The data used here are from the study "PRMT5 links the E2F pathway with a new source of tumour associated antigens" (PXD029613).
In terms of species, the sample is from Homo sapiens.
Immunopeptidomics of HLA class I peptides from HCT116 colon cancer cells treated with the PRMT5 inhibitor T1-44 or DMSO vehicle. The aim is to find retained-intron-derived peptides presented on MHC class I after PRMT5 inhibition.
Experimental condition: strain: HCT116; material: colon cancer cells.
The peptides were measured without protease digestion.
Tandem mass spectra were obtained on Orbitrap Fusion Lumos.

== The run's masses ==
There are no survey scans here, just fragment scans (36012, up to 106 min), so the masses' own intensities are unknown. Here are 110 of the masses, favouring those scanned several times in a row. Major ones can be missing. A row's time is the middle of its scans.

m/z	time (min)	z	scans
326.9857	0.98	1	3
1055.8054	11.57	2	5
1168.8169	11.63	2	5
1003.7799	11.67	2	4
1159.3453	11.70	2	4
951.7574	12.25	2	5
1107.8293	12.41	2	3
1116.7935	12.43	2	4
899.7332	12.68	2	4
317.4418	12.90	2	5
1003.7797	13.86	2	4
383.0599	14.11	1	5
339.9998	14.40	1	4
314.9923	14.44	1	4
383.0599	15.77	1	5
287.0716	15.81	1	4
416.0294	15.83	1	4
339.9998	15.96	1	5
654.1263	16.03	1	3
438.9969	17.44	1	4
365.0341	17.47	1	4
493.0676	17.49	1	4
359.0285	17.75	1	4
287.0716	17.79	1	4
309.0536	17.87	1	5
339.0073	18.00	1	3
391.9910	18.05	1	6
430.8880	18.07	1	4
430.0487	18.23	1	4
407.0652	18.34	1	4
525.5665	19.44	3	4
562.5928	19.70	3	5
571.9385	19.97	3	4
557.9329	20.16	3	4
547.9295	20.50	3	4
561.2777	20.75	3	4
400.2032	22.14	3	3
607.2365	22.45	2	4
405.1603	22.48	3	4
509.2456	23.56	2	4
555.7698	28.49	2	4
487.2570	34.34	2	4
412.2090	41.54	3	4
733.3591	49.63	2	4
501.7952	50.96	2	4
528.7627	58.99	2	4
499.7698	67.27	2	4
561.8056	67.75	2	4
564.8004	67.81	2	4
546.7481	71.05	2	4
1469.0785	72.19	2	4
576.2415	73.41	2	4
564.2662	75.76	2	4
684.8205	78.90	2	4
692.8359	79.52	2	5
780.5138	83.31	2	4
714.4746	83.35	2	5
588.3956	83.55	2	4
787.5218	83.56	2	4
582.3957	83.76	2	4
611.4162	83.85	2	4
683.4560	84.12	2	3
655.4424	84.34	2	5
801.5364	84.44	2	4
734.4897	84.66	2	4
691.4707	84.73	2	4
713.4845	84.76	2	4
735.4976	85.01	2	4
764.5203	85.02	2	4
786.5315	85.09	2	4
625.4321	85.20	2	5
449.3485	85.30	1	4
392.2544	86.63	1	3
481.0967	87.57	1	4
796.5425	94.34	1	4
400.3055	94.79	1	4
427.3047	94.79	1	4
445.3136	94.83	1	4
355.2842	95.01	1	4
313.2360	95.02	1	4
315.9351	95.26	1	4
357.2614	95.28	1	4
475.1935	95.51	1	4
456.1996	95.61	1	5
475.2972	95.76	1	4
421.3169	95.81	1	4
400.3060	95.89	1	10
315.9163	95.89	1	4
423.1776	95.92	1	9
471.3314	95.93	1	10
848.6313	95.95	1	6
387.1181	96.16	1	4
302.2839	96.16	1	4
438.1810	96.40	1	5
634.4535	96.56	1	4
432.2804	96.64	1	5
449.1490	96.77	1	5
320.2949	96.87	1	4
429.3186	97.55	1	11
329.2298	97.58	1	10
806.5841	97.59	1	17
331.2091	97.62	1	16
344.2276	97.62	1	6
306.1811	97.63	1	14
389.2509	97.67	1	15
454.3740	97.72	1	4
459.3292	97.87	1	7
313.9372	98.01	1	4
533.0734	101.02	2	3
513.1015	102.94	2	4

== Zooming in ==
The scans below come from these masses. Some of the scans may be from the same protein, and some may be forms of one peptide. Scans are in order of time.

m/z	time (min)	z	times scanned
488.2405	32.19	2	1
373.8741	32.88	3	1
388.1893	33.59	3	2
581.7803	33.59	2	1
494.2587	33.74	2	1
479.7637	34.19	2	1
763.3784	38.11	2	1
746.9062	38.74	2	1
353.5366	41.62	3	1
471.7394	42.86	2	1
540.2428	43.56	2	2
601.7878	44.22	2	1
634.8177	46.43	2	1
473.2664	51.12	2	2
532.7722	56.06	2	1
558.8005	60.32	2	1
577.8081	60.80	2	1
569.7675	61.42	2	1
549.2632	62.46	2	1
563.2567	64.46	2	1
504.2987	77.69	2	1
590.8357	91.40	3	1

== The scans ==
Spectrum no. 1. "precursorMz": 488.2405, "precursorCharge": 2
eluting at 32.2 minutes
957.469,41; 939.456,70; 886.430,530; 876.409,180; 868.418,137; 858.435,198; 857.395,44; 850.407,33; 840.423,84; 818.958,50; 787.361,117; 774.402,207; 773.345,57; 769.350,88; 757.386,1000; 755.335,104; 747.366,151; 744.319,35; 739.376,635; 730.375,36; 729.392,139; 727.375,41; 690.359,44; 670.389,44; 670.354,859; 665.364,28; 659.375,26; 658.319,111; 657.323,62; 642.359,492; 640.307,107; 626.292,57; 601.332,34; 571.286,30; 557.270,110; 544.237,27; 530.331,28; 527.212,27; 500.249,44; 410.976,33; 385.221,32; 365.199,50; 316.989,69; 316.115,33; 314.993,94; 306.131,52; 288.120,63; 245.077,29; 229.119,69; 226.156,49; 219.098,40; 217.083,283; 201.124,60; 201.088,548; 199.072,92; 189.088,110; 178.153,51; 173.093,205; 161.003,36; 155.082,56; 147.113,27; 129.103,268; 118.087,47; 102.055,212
Rank 1: VERDGLSEA (99%)
From: Bifunctional coenzyme A synthase (COASY, Q13057)
Fragment annotation: [(102.06, "imm. E"), (189.09, "int(SE-CO)"), (199.07, "int(SE-H2O)"), (201.09, "y2-H2O"), (201.12, "a2"), (217.08, "int(SE)"), (219.10, "y2"), (229.12, "b2"), (288.12, "y3-H2O"), (306.13, "y3"), (385.22, "b3"), (500.25, "b4"), (557.27, "b5"), (642.36, "a6"), (670.35, "b6"), (729.39, "a7"), (739.38, "b7-H2O"), (747.37, "y7"), (757.39, "b7"), (858.44, "a8"), (868.42, "b8-H2O"), (876.41, "y8"), (886.43, "b8")]

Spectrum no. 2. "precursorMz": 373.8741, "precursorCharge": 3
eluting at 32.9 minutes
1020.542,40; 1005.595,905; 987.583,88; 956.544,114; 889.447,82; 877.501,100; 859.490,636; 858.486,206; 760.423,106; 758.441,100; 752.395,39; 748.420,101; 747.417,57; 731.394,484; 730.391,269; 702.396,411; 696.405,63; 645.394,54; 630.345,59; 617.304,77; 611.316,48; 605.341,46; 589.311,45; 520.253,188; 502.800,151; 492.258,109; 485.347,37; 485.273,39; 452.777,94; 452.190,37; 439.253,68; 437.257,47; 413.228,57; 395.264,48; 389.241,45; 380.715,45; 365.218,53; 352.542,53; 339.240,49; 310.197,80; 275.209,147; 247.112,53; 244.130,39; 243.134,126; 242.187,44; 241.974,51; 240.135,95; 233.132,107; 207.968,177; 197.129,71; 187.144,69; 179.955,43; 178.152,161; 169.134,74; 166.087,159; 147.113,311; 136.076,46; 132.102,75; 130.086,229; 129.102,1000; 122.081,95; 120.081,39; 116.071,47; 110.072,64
Rank 1: VM[+15.9949]LDKQKEL (90%)
From: Signal transducer and activator of transcription 1-alpha/beta (STAT1, P42224)
Fragment annotation: [(132.10, "y1"), (243.13, "y2-H2O"), (247.11, "b2"), (352.54, "prec-CH4SO+++"), (380.72, "y6++"), (389.24, "y3"), (437.26, "y7++"), (645.39, "y5"), (760.42, "y6"), (956.54, "y8-CH4SO"), (1020.54, "y8")]

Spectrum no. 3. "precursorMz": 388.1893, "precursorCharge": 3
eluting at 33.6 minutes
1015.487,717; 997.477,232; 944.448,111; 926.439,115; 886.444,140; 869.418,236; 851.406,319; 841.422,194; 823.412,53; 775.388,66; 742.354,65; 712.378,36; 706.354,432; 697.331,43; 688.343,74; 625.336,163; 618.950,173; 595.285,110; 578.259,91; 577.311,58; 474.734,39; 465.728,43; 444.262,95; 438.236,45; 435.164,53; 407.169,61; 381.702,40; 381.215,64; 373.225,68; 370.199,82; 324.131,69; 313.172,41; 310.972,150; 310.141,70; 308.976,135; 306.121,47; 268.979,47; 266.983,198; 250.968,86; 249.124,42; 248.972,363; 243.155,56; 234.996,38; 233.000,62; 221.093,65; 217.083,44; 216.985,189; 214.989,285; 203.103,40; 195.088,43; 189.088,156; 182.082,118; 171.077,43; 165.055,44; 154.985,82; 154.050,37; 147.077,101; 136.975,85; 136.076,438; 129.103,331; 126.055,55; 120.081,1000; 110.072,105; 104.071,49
Rank 1: FEREYKYGA (99%)
From: Ornithine aminotransferase, mitochondrial (OAT, P04181)
Fragment annotation: [(120.08, "imm. F"), (136.08, "imm. Y"), (147.08, "y2"), (249.12, "a2"), (310.14, "y3"), (438.24, "y4"), (577.31, "int(REYK)"), (578.26, "int(EREY)"), (869.42, "y7-NH3"), (886.44, "y7"), (997.48, "y8-H2O"), (1015.49, "y8")]

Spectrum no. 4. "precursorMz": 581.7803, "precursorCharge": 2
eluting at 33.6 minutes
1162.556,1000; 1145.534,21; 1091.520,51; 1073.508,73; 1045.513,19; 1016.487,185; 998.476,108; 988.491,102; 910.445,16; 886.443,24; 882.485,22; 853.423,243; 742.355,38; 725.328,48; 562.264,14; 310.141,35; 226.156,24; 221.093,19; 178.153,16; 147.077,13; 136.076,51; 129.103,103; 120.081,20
The same neutral mass as scan 3, in a different charge state and at about the same time. Shared peaks include that scan's y2, y3 and y7.
Rank 1: FEREYKYGA (99%)
From: Ornithine aminotransferase, mitochondrial (OAT, P04181)
Fragment annotation: [(120.08, "imm. F"), (136.08, "imm. Y"), (147.08, "y2"), (310.14, "y3"), (562.26, "b4"), (725.33, "b5"), (853.42, "b6"), (886.44, "y7"), (988.49, "a7"), (998.48, "b7-H2O"), (1016.49, "b7"), (1045.51, "a8"), (1073.51, "b8"), (1162.56, "prec")]

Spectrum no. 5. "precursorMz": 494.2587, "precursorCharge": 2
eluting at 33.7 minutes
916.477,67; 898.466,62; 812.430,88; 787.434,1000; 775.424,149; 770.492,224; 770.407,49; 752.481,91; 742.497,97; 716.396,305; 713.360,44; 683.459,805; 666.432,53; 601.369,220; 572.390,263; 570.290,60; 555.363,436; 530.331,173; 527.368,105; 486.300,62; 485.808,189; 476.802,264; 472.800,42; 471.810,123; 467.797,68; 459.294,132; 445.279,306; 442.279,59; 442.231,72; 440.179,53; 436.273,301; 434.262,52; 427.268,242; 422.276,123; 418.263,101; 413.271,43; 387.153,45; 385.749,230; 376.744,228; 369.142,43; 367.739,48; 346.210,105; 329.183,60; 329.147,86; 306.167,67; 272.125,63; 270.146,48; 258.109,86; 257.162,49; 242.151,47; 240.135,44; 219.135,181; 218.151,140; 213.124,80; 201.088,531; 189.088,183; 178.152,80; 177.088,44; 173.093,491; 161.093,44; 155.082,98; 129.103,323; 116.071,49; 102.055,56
Rank 1: AEQEALQAK (99%)
From: Potassium voltage-gated channel subfamily E member 2 (KCNE2, Q9Y6J6)
Fragment annotation: [(102.06, "imm. E"), (129.10, "y1-H2O"), (173.09, "a2"), (201.09, "b2"), (218.15, "y2"), (329.15, "b3"), (329.18, "y3-NH3"), (346.21, "y3"), (369.14, "int(EQE-H2O)"), (387.15, "int(EQE)"), (440.18, "b4-H2O"), (442.23, "int(QEAL)"), (459.29, "y4"), (530.33, "y5"), (770.41, "y7-NH3"), (787.43, "y7"), (898.47, "y8-H2O"), (916.48, "y8")]

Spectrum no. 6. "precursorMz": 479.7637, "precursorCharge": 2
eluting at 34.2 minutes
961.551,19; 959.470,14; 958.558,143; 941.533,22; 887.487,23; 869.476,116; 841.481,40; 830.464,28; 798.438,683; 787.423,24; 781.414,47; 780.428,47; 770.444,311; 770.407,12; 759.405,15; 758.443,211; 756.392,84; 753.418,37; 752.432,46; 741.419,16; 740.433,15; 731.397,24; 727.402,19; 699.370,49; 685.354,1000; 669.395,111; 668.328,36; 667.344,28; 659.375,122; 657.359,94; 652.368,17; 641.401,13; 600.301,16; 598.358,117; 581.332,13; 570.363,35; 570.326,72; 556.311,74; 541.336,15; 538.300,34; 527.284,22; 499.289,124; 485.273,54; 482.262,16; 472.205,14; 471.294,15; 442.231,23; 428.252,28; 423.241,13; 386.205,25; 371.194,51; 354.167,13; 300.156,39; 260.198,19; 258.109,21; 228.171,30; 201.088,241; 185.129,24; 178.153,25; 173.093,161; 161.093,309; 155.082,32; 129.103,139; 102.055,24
Rank 1: AEVKQELAA (99%)
From: TNFAIP3-interacting protein 2 (TNIP2, Q8NFZ5)
Fragment annotation: [(102.06, "imm. E"), (161.09, "y2"), (173.09, "a2"), (185.13, "int(LA)"), (201.09, "b2"), (228.17, "int(VK)"), (258.11, "int(QE)"), (300.16, "b3"), (371.19, "int(QEL)"), (386.21, "int(KQE)"), (428.25, "b4"), (442.23, "int(QELA)"), (485.27, "int(EVKQ)"), (499.29, "int(KQEL)"), (538.30, "b5-H2O"), (556.31, "b5"), (657.36, "a6"), (659.38, "y6"), (667.34, "b6-H2O"), (668.33, "b6-NH3"), (685.35, "b6"), (740.43, "y7-H2O"), (741.42, "y7-NH3"), (758.44, "y7"), (770.44, "a7"), (780.43, "b7-H2O"), (781.41, "b7-NH3"), (798.44, "b7"), (841.48, "a8"), (869.48, "b8"), (887.49, "y8")]

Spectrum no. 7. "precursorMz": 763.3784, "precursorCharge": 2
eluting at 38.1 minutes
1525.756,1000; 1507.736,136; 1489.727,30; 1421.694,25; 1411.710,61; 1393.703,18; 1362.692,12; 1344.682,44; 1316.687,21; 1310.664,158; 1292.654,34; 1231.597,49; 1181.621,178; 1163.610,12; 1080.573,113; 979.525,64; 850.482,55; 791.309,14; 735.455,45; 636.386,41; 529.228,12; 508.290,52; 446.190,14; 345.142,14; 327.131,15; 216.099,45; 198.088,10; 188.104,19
Rank 1: NTETTEDVKGRIY (99%)
From: Condensin complex subunit 1 (NCAPD2, Q15021)
Fragment annotation: [(188.10, "a2"), (198.09, "b2-H2O"), (216.10, "b2"), (327.13, "b3-H2O"), (345.14, "b3"), (446.19, "b4"), (508.29, "y4"), (529.23, "b5-H2O"), (636.39, "y5"), (735.46, "y6"), (791.31, "b7"), (850.48, "y7"), (979.53, "y8"), (1080.57, "y9"), (1163.61, "y10-H2O"), (1181.62, "y10"), (1231.60, "b11"), (1292.65, "y11-H2O"), (1310.66, "y11"), (1316.69, "a12"), (1344.68, "b12"), (1393.70, "y12-H2O"), (1411.71, "y12"), (1525.76, "prec")]

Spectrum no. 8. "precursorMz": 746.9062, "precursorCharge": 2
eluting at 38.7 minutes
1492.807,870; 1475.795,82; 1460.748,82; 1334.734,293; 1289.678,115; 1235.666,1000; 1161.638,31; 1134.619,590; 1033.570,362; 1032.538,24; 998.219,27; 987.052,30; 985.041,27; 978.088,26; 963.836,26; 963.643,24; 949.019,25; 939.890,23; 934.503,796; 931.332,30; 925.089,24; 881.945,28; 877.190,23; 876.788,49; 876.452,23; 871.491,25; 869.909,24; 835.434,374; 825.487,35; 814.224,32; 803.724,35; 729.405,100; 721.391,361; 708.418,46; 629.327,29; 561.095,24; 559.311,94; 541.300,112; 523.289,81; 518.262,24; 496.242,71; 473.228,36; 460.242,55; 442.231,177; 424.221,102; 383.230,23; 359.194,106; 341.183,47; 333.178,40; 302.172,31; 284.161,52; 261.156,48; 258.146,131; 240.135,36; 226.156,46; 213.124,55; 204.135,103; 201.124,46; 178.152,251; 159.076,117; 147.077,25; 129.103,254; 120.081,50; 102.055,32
Rank 1: SAVTTVVNPKYEGK (99%)
From: Integrin beta-1 (ITGB1, P05556)
Fragment annotation: [(102.06, "imm. E"), (129.10, "y1-H2O"), (159.08, "b2"), (201.12, "int(VT)"), (204.14, "y2"), (226.16, "int(PK)"), (240.14, "b3-H2O"), (258.15, "b3"), (284.16, "int(VTT-H2O)"), (302.17, "int(VTT)"), (333.18, "y3"), (341.18, "b4-H2O"), (359.19, "b4"), (442.23, "b5-H2O"), (460.24, "b5"), (496.24, "y4"), (518.26, "int(PKYE)"), (541.30, "b6-H2O"), (559.31, "b6"), (721.39, "y6"), (835.43, "y7"), (934.50, "y8"), (1033.57, "y9"), (1134.62, "y10"), (1235.67, "y11"), (1289.68, "b12"), (1334.73, "y12"), (1492.81, "prec")]

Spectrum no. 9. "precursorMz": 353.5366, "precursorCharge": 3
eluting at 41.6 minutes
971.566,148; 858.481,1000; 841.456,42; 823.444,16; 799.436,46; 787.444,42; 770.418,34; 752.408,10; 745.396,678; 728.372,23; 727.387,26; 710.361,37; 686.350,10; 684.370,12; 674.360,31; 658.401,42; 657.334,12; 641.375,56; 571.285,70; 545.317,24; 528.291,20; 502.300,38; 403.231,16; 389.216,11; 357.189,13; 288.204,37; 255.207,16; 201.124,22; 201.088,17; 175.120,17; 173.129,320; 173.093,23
Rank 1: SLAERVDRL (99%)
From: Actin-binding protein WASF2 (WASF2, Q9Y6W5)
Fragment annotation: [(173.09, "int(AE-CO)"), (173.13, "a2"), (201.09, "int(AE)"), (201.12, "b2"), (288.20, "y2"), (357.19, "int(AER)"), (403.23, "y3"), (502.30, "y4"), (641.38, "y5-NH3"), (658.40, "y5"), (770.42, "y6-NH3"), (787.44, "y6"), (841.46, "y7-NH3"), (858.48, "y7"), (971.57, "y8")]

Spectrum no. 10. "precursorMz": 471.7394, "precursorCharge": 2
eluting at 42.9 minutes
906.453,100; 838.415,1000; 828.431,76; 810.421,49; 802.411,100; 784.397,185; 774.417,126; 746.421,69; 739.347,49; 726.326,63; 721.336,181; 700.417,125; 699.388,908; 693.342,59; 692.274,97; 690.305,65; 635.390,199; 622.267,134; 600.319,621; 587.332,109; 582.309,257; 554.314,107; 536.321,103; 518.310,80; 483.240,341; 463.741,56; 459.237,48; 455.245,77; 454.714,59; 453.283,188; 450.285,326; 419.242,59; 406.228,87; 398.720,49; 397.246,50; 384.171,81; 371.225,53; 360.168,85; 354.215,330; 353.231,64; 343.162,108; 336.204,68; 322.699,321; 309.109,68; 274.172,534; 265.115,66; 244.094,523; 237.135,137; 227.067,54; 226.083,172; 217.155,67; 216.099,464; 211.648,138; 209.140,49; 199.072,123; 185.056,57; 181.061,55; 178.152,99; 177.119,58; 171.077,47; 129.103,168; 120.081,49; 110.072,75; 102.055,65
Rank 1: NEVM[+15.9949]VHVV (99%)
From: Integrin beta-1 (ITGB1, P05556)
Fragment annotation: [(102.06, "imm. E"), (110.07, "imm. H"), (216.10, "a2"), (217.16, "y2"), (226.08, "b2-H2O"), (227.07, "b2-NH3"), (244.09, "b2"), (336.20, "y3-H2O"), (343.16, "b3"), (354.22, "y3"), (384.17, "int(M[+15.9949]VH)"), (453.28, "y4"), (483.24, "int(VM[+15.9949]VH)"), (536.32, "y5-CH4SO"), (600.32, "y5"), (635.39, "y6-CH4SO"), (699.39, "y6"), (726.33, "b6"), (810.42, "y7-H2O"), (828.43, "y7")]
Likely also present: DQLKVHGF (2+), giving y3 360.17, y4 459.24, y5 587.33, y6 700.42

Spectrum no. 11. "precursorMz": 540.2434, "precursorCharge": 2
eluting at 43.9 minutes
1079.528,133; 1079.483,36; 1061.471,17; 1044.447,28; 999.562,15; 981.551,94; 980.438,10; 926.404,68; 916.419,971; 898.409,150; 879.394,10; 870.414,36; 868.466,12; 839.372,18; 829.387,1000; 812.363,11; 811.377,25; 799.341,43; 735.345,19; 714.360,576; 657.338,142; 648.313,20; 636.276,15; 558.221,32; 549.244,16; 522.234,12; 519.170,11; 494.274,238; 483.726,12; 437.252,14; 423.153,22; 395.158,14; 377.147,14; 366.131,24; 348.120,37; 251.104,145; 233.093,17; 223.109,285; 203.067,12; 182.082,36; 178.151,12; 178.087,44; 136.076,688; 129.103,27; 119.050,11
Rank 1: YSDGYGRVY (99%)
From: RNA binding protein fox-1 homolog 2 (RBFOX2, O43251)
Fragment annotation: [(136.08, "imm. Y"), (182.08, "y1"), (203.07, "int(SD)"), (223.11, "a2"), (233.09, "b2-H2O"), (251.10, "b2"), (348.12, "b3-H2O"), (366.13, "b3"), (395.16, "a4"), (423.15, "b4"), (437.25, "y3"), (494.27, "y4"), (657.34, "y5"), (714.36, "y6"), (799.34, "b7"), (811.38, "y7-H2O"), (812.36, "y7-NH3"), (829.39, "y7"), (870.41, "a8"), (898.41, "b8"), (916.42, "y8"), (1079.48, "prec")]

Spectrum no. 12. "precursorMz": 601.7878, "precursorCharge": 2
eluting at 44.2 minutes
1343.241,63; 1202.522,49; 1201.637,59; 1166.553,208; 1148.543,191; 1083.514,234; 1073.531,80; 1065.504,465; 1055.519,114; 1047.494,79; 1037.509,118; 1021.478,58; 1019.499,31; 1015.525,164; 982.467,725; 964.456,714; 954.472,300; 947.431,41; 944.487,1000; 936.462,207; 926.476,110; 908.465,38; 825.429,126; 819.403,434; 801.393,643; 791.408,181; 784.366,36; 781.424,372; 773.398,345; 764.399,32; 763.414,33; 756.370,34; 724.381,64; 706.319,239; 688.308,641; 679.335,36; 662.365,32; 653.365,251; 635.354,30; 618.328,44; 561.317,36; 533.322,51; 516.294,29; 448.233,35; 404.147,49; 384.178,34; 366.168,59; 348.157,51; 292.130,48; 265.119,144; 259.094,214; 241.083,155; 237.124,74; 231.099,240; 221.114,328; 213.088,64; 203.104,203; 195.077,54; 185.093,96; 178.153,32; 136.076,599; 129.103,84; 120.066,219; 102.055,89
Rank 1: EEYQRIYTT (99%)
From: Neuroblast differentiation-associated protein AHNAK (AHNAK, Q09666)
Fragment annotation: [(102.06, "a1"), (120.07, "y1"), (136.08, "imm. Y"), (203.10, "y2-H2O"), (221.11, "y2"), (231.10, "a2"), (237.12, "int(YT-CO)"), (241.08, "b2-H2O"), (259.09, "b2"), (265.12, "int(YT)"), (292.13, "int(YQ)"), (366.17, "y3-H2O"), (384.18, "y3"), (404.15, "b3-H2O"), (448.23, "int(YQR)"), (561.32, "int(YQRI)"), (635.35, "y5-H2O"), (653.37, "y5"), (688.31, "b5-H2O"), (706.32, "b5"), (763.41, "y6-H2O"), (764.40, "y6-NH3"), (781.42, "y6"), (791.41, "a6"), (801.39, "b6-H2O"), (819.40, "b6"), (926.48, "y7-H2O"), (944.49, "y7"), (954.47, "a7"), (964.46, "b7-H2O"), (982.47, "b7"), (1055.52, "y8-H2O"), (1065.50, "b8-H2O"), (1073.53, "y8"), (1083.51, "b8")]

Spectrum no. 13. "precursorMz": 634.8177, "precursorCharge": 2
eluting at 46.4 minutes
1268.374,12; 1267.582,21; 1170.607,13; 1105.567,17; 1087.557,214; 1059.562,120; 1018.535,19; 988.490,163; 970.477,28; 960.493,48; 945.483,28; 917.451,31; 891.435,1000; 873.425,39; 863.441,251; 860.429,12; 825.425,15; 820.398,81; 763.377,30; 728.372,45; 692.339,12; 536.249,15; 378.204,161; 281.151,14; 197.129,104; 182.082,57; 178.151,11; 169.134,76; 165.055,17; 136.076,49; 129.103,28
Rank 1: YSERVGAGAPVY (99%)
From: Histone H2A type 1-D (H2AC7, P20671) (or a close relative)
Fragment annotation: [(136.08, "imm. Y"), (169.13, "int(PV-CO)"), (182.08, "y1"), (197.13, "int(PV)"), (281.15, "y2"), (378.20, "y3"), (536.25, "b4"), (692.34, "b6"), (763.38, "b7"), (820.40, "b8"), (863.44, "a9"), (873.43, "b9-H2O"), (891.44, "b9"), (960.49, "a10"), (970.48, "b10-H2O"), (988.49, "b10"), (1018.54, "y10"), (1059.56, "a11"), (1087.56, "b11"), (1105.57, "y11")]

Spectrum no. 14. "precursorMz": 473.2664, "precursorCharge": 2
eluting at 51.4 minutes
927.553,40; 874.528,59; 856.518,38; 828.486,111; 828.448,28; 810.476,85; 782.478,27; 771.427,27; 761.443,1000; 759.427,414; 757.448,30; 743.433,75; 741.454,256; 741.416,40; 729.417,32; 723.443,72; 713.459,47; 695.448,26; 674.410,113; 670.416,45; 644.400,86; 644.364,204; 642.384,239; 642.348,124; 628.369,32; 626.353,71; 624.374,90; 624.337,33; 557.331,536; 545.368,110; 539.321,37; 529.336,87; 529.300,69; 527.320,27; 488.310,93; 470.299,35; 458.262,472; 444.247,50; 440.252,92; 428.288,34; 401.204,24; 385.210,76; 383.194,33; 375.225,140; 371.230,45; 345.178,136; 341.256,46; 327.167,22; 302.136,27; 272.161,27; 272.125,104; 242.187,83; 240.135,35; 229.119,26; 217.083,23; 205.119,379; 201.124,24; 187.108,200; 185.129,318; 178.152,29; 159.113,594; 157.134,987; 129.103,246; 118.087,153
Rank 1: SVDGVIKEV (60%); alternatively PSSEKLVSV (25%); alternatively anything else (15%)
The evidence is split between these peptides.
Fragment annotation (first sequence): [(118.09, "y1"), (159.11, "a2"), (187.11, "b2"), (229.12, "y2-H2O"), (272.13, "int(VDG)"), (302.14, "b3"), (341.26, "int(VIK)"), (371.23, "int(IKE)"), (375.23, "y3"), (385.21, "int(DGVI)"), (470.30, "y4-H2O"), (488.31, "y4"), (644.40, "y6"), (741.42, "y7-H2O"), (759.43, "y7"), (828.45, "b8")]

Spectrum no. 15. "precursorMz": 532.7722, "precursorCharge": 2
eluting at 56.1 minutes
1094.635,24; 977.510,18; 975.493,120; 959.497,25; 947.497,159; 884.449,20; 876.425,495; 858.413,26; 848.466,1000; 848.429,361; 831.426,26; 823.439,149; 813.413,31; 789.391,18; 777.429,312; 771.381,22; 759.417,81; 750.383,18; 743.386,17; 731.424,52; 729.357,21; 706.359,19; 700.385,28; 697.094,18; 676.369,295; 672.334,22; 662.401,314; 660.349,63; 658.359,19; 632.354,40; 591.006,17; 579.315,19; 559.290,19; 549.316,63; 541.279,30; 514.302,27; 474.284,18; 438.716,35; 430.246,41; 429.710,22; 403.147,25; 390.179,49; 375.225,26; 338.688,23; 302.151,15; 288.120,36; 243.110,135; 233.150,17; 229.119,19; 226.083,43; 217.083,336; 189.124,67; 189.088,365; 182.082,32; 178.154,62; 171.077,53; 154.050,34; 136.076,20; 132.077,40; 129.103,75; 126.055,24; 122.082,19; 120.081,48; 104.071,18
Rank 1: SEADIRGFVA (99%)
From: Thymidine phosphorylase (TYMP, P19971)
Fragment annotation: [(120.08, "imm. F"), (189.09, "a2"), (189.12, "y2"), (217.08, "b2"), (229.12, "int(DI)"), (288.12, "b3"), (403.15, "b4"), (429.71, "b8-H2O++"), (438.72, "b8++"), (474.28, "int(IRGF)"), (549.32, "y5"), (662.40, "y6"), (672.33, "b6"), (729.36, "b7"), (759.42, "y7-H2O"), (777.43, "y7"), (848.43, "a8"), (848.47, "y8"), (858.41, "b8-H2O"), (876.43, "b8"), (947.50, "a9"), (959.50, "y9-H2O"), (975.49, "b9"), (977.51, "y9")]
Likely also present: NQFPGFKEV (2+), giving b2 243.11, y3 375.23, b3 390.18, y5 579.32, y6 676.37, y7 823.44

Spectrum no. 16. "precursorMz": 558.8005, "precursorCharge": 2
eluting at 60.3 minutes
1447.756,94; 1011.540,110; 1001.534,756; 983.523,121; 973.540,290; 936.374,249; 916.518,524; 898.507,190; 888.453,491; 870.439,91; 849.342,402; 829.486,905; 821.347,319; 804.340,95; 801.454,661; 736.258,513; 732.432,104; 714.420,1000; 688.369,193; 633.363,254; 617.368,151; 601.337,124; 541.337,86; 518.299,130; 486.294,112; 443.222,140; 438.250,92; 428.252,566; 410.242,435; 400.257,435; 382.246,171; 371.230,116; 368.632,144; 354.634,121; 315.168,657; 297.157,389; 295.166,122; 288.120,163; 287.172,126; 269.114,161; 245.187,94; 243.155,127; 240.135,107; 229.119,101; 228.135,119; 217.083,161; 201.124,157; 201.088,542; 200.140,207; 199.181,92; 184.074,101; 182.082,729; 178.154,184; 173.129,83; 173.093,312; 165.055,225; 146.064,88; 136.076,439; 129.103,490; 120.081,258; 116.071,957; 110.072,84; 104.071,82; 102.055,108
Rank 1: AESPVFKELP (99%)
From: Sodium-dependent phosphate transporter 2 (SLC20A2, Q08357)
Fragment annotation: [(102.06, "imm. E"), (116.07, "y1"), (120.08, "imm. F"), (173.09, "a2"), (201.09, "b2"), (288.12, "b3"), (371.23, "int(KEL)"), (486.29, "y4"), (518.30, "int(FKEL)"), (601.34, "int(PVFKE)"), (633.36, "y5"), (714.42, "y6-H2O"), (732.43, "y6"), (829.49, "y7"), (870.44, "b8-H2O"), (888.45, "b8"), (898.51, "y8-H2O"), (916.52, "y8"), (973.54, "a9"), (983.52, "b9-H2O"), (1001.53, "b9")]

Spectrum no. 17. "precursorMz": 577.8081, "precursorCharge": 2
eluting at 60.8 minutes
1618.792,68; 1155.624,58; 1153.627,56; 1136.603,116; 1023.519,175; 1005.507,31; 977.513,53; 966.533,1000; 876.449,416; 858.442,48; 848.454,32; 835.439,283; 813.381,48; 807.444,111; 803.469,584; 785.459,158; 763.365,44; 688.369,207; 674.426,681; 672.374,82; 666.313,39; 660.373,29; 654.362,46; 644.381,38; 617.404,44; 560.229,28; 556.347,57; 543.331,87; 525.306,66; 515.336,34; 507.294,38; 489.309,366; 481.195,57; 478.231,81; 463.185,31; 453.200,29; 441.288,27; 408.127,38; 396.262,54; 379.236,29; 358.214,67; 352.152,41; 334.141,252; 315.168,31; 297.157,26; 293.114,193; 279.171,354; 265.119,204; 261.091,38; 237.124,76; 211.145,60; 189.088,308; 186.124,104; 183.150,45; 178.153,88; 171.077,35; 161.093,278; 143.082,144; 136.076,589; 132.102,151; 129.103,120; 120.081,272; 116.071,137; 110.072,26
Rank 1: STYEGKPIFL (99%)
From: Ankyrin repeat and EF-hand domain-containing protein 1 (ANKEF1, Q9NU02)
Fragment annotation: [(120.08, "imm. F"), (132.10, "y1"), (136.08, "imm. Y"), (161.09, "a2"), (171.08, "b2-H2O"), (183.15, "int(PI-CO)"), (186.12, "int(GK)"), (189.09, "b2"), (211.15, "int(PI)"), (237.12, "int(TY-CO)"), (265.12, "int(TY)"), (279.17, "y2"), (293.11, "int(YE)"), (297.16, "int(EGK-H2O)"), (315.17, "int(EGK)"), (334.14, "b3-H2O"), (352.15, "b3"), (358.21, "int(PIF)"), (396.26, "int(GKPI)"), (453.20, "a4"), (463.19, "b4-H2O"), (478.23, "int(YEGK)"), (481.20, "b4"), (489.31, "y4"), (617.40, "y5"), (666.31, "b6"), (674.43, "y6"), (763.37, "b7"), (785.46, "y7-H2O"), (803.47, "y7"), (848.45, "a8"), (858.44, "b8-H2O"), (876.45, "b8"), (966.53, "y8"), (1005.51, "b9-H2O"), (1023.52, "b9")]

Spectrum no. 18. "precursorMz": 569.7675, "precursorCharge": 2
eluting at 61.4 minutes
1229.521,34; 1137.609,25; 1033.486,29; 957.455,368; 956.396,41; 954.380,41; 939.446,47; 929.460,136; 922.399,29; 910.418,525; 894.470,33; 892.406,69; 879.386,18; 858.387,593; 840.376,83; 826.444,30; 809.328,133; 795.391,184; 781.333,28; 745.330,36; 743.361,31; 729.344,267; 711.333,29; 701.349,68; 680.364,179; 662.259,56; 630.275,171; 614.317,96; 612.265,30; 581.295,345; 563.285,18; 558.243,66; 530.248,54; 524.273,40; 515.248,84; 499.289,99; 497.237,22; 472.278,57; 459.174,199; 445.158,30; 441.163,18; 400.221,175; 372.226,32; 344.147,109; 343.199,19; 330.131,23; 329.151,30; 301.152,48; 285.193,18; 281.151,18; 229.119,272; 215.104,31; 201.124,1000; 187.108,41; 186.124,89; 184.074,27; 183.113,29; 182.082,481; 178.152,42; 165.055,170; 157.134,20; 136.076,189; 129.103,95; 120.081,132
Rank 1: DLDDVGKDVY (99%)
From: Alanine--tRNA ligase, cytoplasmic (AARS1, P49588)
Fragment annotation: [(136.08, "imm. Y"), (182.08, "y1"), (186.12, "int(GK)"), (187.11, "int(DV-CO)"), (201.12, "a2"), (215.10, "int(DV)"), (229.12, "b2"), (281.15, "y2"), (285.19, "int(VGK)"), (301.15, "int(GKD)"), (330.13, "int(DDV)"), (343.20, "int(KDV)"), (344.15, "b3"), (400.22, "int(DVGK)"), (441.16, "b4-H2O"), (459.17, "b4"), (524.27, "y4"), (530.25, "a5"), (558.24, "b5"), (563.29, "y5-H2O"), (581.30, "y5"), (680.36, "y6"), (743.36, "b7"), (795.39, "y7"), (840.38, "b8-H2O"), (858.39, "b8"), (892.41, "y8-H2O"), (910.42, "y8"), (929.46, "a9"), (939.45, "b9-H2O"), (957.46, "b9")]

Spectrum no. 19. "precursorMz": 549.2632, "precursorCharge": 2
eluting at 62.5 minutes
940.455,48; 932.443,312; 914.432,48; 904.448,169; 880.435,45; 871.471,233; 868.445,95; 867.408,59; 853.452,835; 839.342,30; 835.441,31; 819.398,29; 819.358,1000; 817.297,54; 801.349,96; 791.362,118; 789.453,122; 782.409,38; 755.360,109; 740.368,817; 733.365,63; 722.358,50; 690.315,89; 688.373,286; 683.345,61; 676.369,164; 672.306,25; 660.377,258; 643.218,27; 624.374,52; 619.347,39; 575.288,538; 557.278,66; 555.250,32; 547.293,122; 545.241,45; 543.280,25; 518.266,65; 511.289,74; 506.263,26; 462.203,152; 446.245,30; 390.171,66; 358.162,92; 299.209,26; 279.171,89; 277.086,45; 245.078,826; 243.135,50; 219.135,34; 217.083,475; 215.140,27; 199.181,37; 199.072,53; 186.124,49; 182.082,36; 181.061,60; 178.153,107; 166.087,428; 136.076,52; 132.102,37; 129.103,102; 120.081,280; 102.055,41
Rank 1: DEIGKM[+15.9949]ELF (99%)
From: Cancer-related nucleoside-triphosphatase (NTPCR, Q9BSD7)
Fragment annotation: [(102.06, "imm. E"), (120.08, "imm. F"), (166.09, "y1"), (186.12, "int(GK)"), (215.14, "int(EI-CO)"), (217.08, "a2"), (243.14, "int(EI)"), (245.08, "b2"), (277.09, "int(M[+15.9949]E)"), (279.17, "y2"), (299.21, "int(IGK)"), (358.16, "b3"), (390.17, "int(M[+15.9949]EL)"), (446.25, "int(IGKM[+15.9949])"), (462.20, "int(GKM[+15.9949]E)"), (518.27, "int(KM[+15.9949]EL)"), (543.28, "b5"), (555.25, "y4"), (619.35, "y5-CH4SO"), (672.31, "b6-H2O"), (676.37, "y6-CH4SO"), (683.35, "y5"), (690.32, "b6"), (722.36, "y6-H2O"), (740.37, "y6"), (755.36, "b7-CH4SO"), (789.45, "y7-CH4SO"), (791.36, "a7"), (801.35, "b7-H2O"), (819.36, "b7"), (835.44, "y7-H2O"), (853.45, "y7"), (868.45, "b8-CH4SO"), (904.45, "a8"), (914.43, "b8-H2O"), (932.44, "b8")]

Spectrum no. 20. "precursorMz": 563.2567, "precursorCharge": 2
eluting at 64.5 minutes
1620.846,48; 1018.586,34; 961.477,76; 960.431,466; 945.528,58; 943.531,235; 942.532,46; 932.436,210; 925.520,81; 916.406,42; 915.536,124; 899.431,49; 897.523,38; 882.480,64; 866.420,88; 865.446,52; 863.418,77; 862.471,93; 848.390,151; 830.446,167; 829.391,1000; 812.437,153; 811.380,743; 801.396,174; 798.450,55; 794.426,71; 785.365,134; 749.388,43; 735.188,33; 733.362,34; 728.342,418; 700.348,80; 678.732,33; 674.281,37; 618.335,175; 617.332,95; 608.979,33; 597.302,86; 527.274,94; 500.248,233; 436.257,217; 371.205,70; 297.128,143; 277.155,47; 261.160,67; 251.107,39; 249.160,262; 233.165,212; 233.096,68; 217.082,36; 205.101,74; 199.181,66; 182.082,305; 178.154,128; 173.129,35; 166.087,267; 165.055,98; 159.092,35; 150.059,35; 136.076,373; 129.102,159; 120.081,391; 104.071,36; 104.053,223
Rank 1: RVDEPMTMF (99%)
From: CST complex subunit CTC1 (CTC1, Q2NKJ3)
Fragment annotation: [(104.05, "imm. M"), (120.08, "imm. F"), (166.09, "y1"), (205.10, "int(MT-CO)"), (233.10, "int(MT)"), (297.13, "y2"), (371.21, "b3"), (500.25, "b4"), (597.30, "b5"), (700.35, "a6"), (728.34, "b6"), (801.40, "a7"), (811.38, "b7-H2O"), (829.39, "b7"), (932.44, "a8"), (960.43, "b8")]

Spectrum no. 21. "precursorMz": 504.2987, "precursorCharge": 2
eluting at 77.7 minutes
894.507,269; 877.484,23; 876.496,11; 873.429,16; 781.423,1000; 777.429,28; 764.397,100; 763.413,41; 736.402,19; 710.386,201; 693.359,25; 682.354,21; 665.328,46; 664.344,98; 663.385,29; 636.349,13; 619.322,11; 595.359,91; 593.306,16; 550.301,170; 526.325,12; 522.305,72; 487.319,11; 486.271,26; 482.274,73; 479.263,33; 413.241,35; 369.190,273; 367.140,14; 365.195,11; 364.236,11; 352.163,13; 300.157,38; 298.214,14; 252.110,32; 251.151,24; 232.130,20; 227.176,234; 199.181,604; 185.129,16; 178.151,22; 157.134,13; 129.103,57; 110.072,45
Rank 1: LLADLLHNV (99%)
From: DNA fragmentation factor subunit beta (DFFB, O76075)
Fragment annotation: [(110.07, "imm. H"), (157.13, "int(LA-CO)"), (185.13, "int(LA)"), (199.18, "a2"), (227.18, "b2"), (232.13, "y2"), (251.15, "int(LH)"), (252.11, "int(HN)"), (298.21, "b3"), (300.16, "int(LAD)"), (352.16, "y3-NH3"), (364.24, "int(LLH)"), (365.20, "int(LHN)"), (369.19, "y3"), (413.24, "b4"), (479.26, "int(DLLH)"), (482.27, "y4"), (526.33, "b5"), (595.36, "y5"), (693.36, "y6-NH3"), (710.39, "y6"), (763.41, "y7-H2O"), (764.40, "y7-NH3"), (781.42, "y7"), (876.50, "y8-H2O"), (877.48, "y8-NH3"), (894.51, "y8")]

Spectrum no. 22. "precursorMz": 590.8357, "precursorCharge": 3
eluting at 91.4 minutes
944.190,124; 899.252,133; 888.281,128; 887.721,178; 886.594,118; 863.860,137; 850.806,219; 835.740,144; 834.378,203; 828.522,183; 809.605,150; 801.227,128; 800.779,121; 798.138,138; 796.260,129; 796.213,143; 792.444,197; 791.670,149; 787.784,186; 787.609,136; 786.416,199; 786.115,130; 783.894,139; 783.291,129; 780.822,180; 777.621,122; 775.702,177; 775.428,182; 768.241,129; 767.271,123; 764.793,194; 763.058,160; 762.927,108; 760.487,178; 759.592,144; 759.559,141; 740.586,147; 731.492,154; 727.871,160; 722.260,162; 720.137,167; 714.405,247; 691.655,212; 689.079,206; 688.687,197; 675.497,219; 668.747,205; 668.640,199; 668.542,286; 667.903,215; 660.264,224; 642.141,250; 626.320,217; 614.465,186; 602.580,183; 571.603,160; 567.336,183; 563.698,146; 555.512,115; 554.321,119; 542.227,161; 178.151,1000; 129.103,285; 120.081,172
Rank 1: unassigned

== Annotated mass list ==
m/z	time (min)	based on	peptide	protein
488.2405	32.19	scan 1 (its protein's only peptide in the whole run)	VERDGLSEA	COASY (rests on one peptide)
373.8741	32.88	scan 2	VM[+15.9949]LDKQKEL	STAT1
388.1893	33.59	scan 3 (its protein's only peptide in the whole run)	FEREYKYGA	OAT (rests on one peptide)
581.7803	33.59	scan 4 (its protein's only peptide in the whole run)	FEREYKYGA	OAT (rests on one peptide)
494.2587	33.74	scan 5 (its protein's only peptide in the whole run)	AEQEALQAK	KCNE2 (rests on one peptide)
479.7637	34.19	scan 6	AEVKQELAA	TNIP2
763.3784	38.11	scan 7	NTETTEDVKGRIY	NCAPD2
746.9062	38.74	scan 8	SAVTTVVNPKYEGK	ITGB1
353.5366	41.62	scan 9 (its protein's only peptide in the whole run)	SLAERVDRL	WASF2 (rests on one peptide)
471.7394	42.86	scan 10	NEVM[+15.9949]VHVV	ITGB1
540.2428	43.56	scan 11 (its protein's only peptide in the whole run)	YSDGYGRVY	RBFOX2 (rests on one peptide)
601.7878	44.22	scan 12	EEYQRIYTT	AHNAK
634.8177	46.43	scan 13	YSERVGAGAPVY	H2AC7 (or a close relative)
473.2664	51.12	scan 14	SVDGVIKEV (uncertain)	-
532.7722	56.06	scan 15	SEADIRGFVA	TYMP
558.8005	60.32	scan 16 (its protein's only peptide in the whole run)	AESPVFKELP	SLC20A2 (rests on one peptide)
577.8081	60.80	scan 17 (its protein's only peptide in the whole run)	STYEGKPIFL	ANKEF1 (rests on one peptide)
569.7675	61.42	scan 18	DLDDVGKDVY	AARS1
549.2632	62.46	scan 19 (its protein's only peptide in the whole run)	DEIGKM[+15.9949]ELF	NTPCR (rests on one peptide)
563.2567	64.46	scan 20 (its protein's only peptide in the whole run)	RVDEPMTMF	CTC1 (rests on one peptide)
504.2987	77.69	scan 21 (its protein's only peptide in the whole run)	LLADLLHNV	DFFB (rests on one peptide)
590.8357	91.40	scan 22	unknown	-

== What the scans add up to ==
- Scans 8 and 10: 2 peptides of Integrin beta-1 (ITGB1, P05556). These scans cover residues 711-718 and 785-798 of its 798 residues.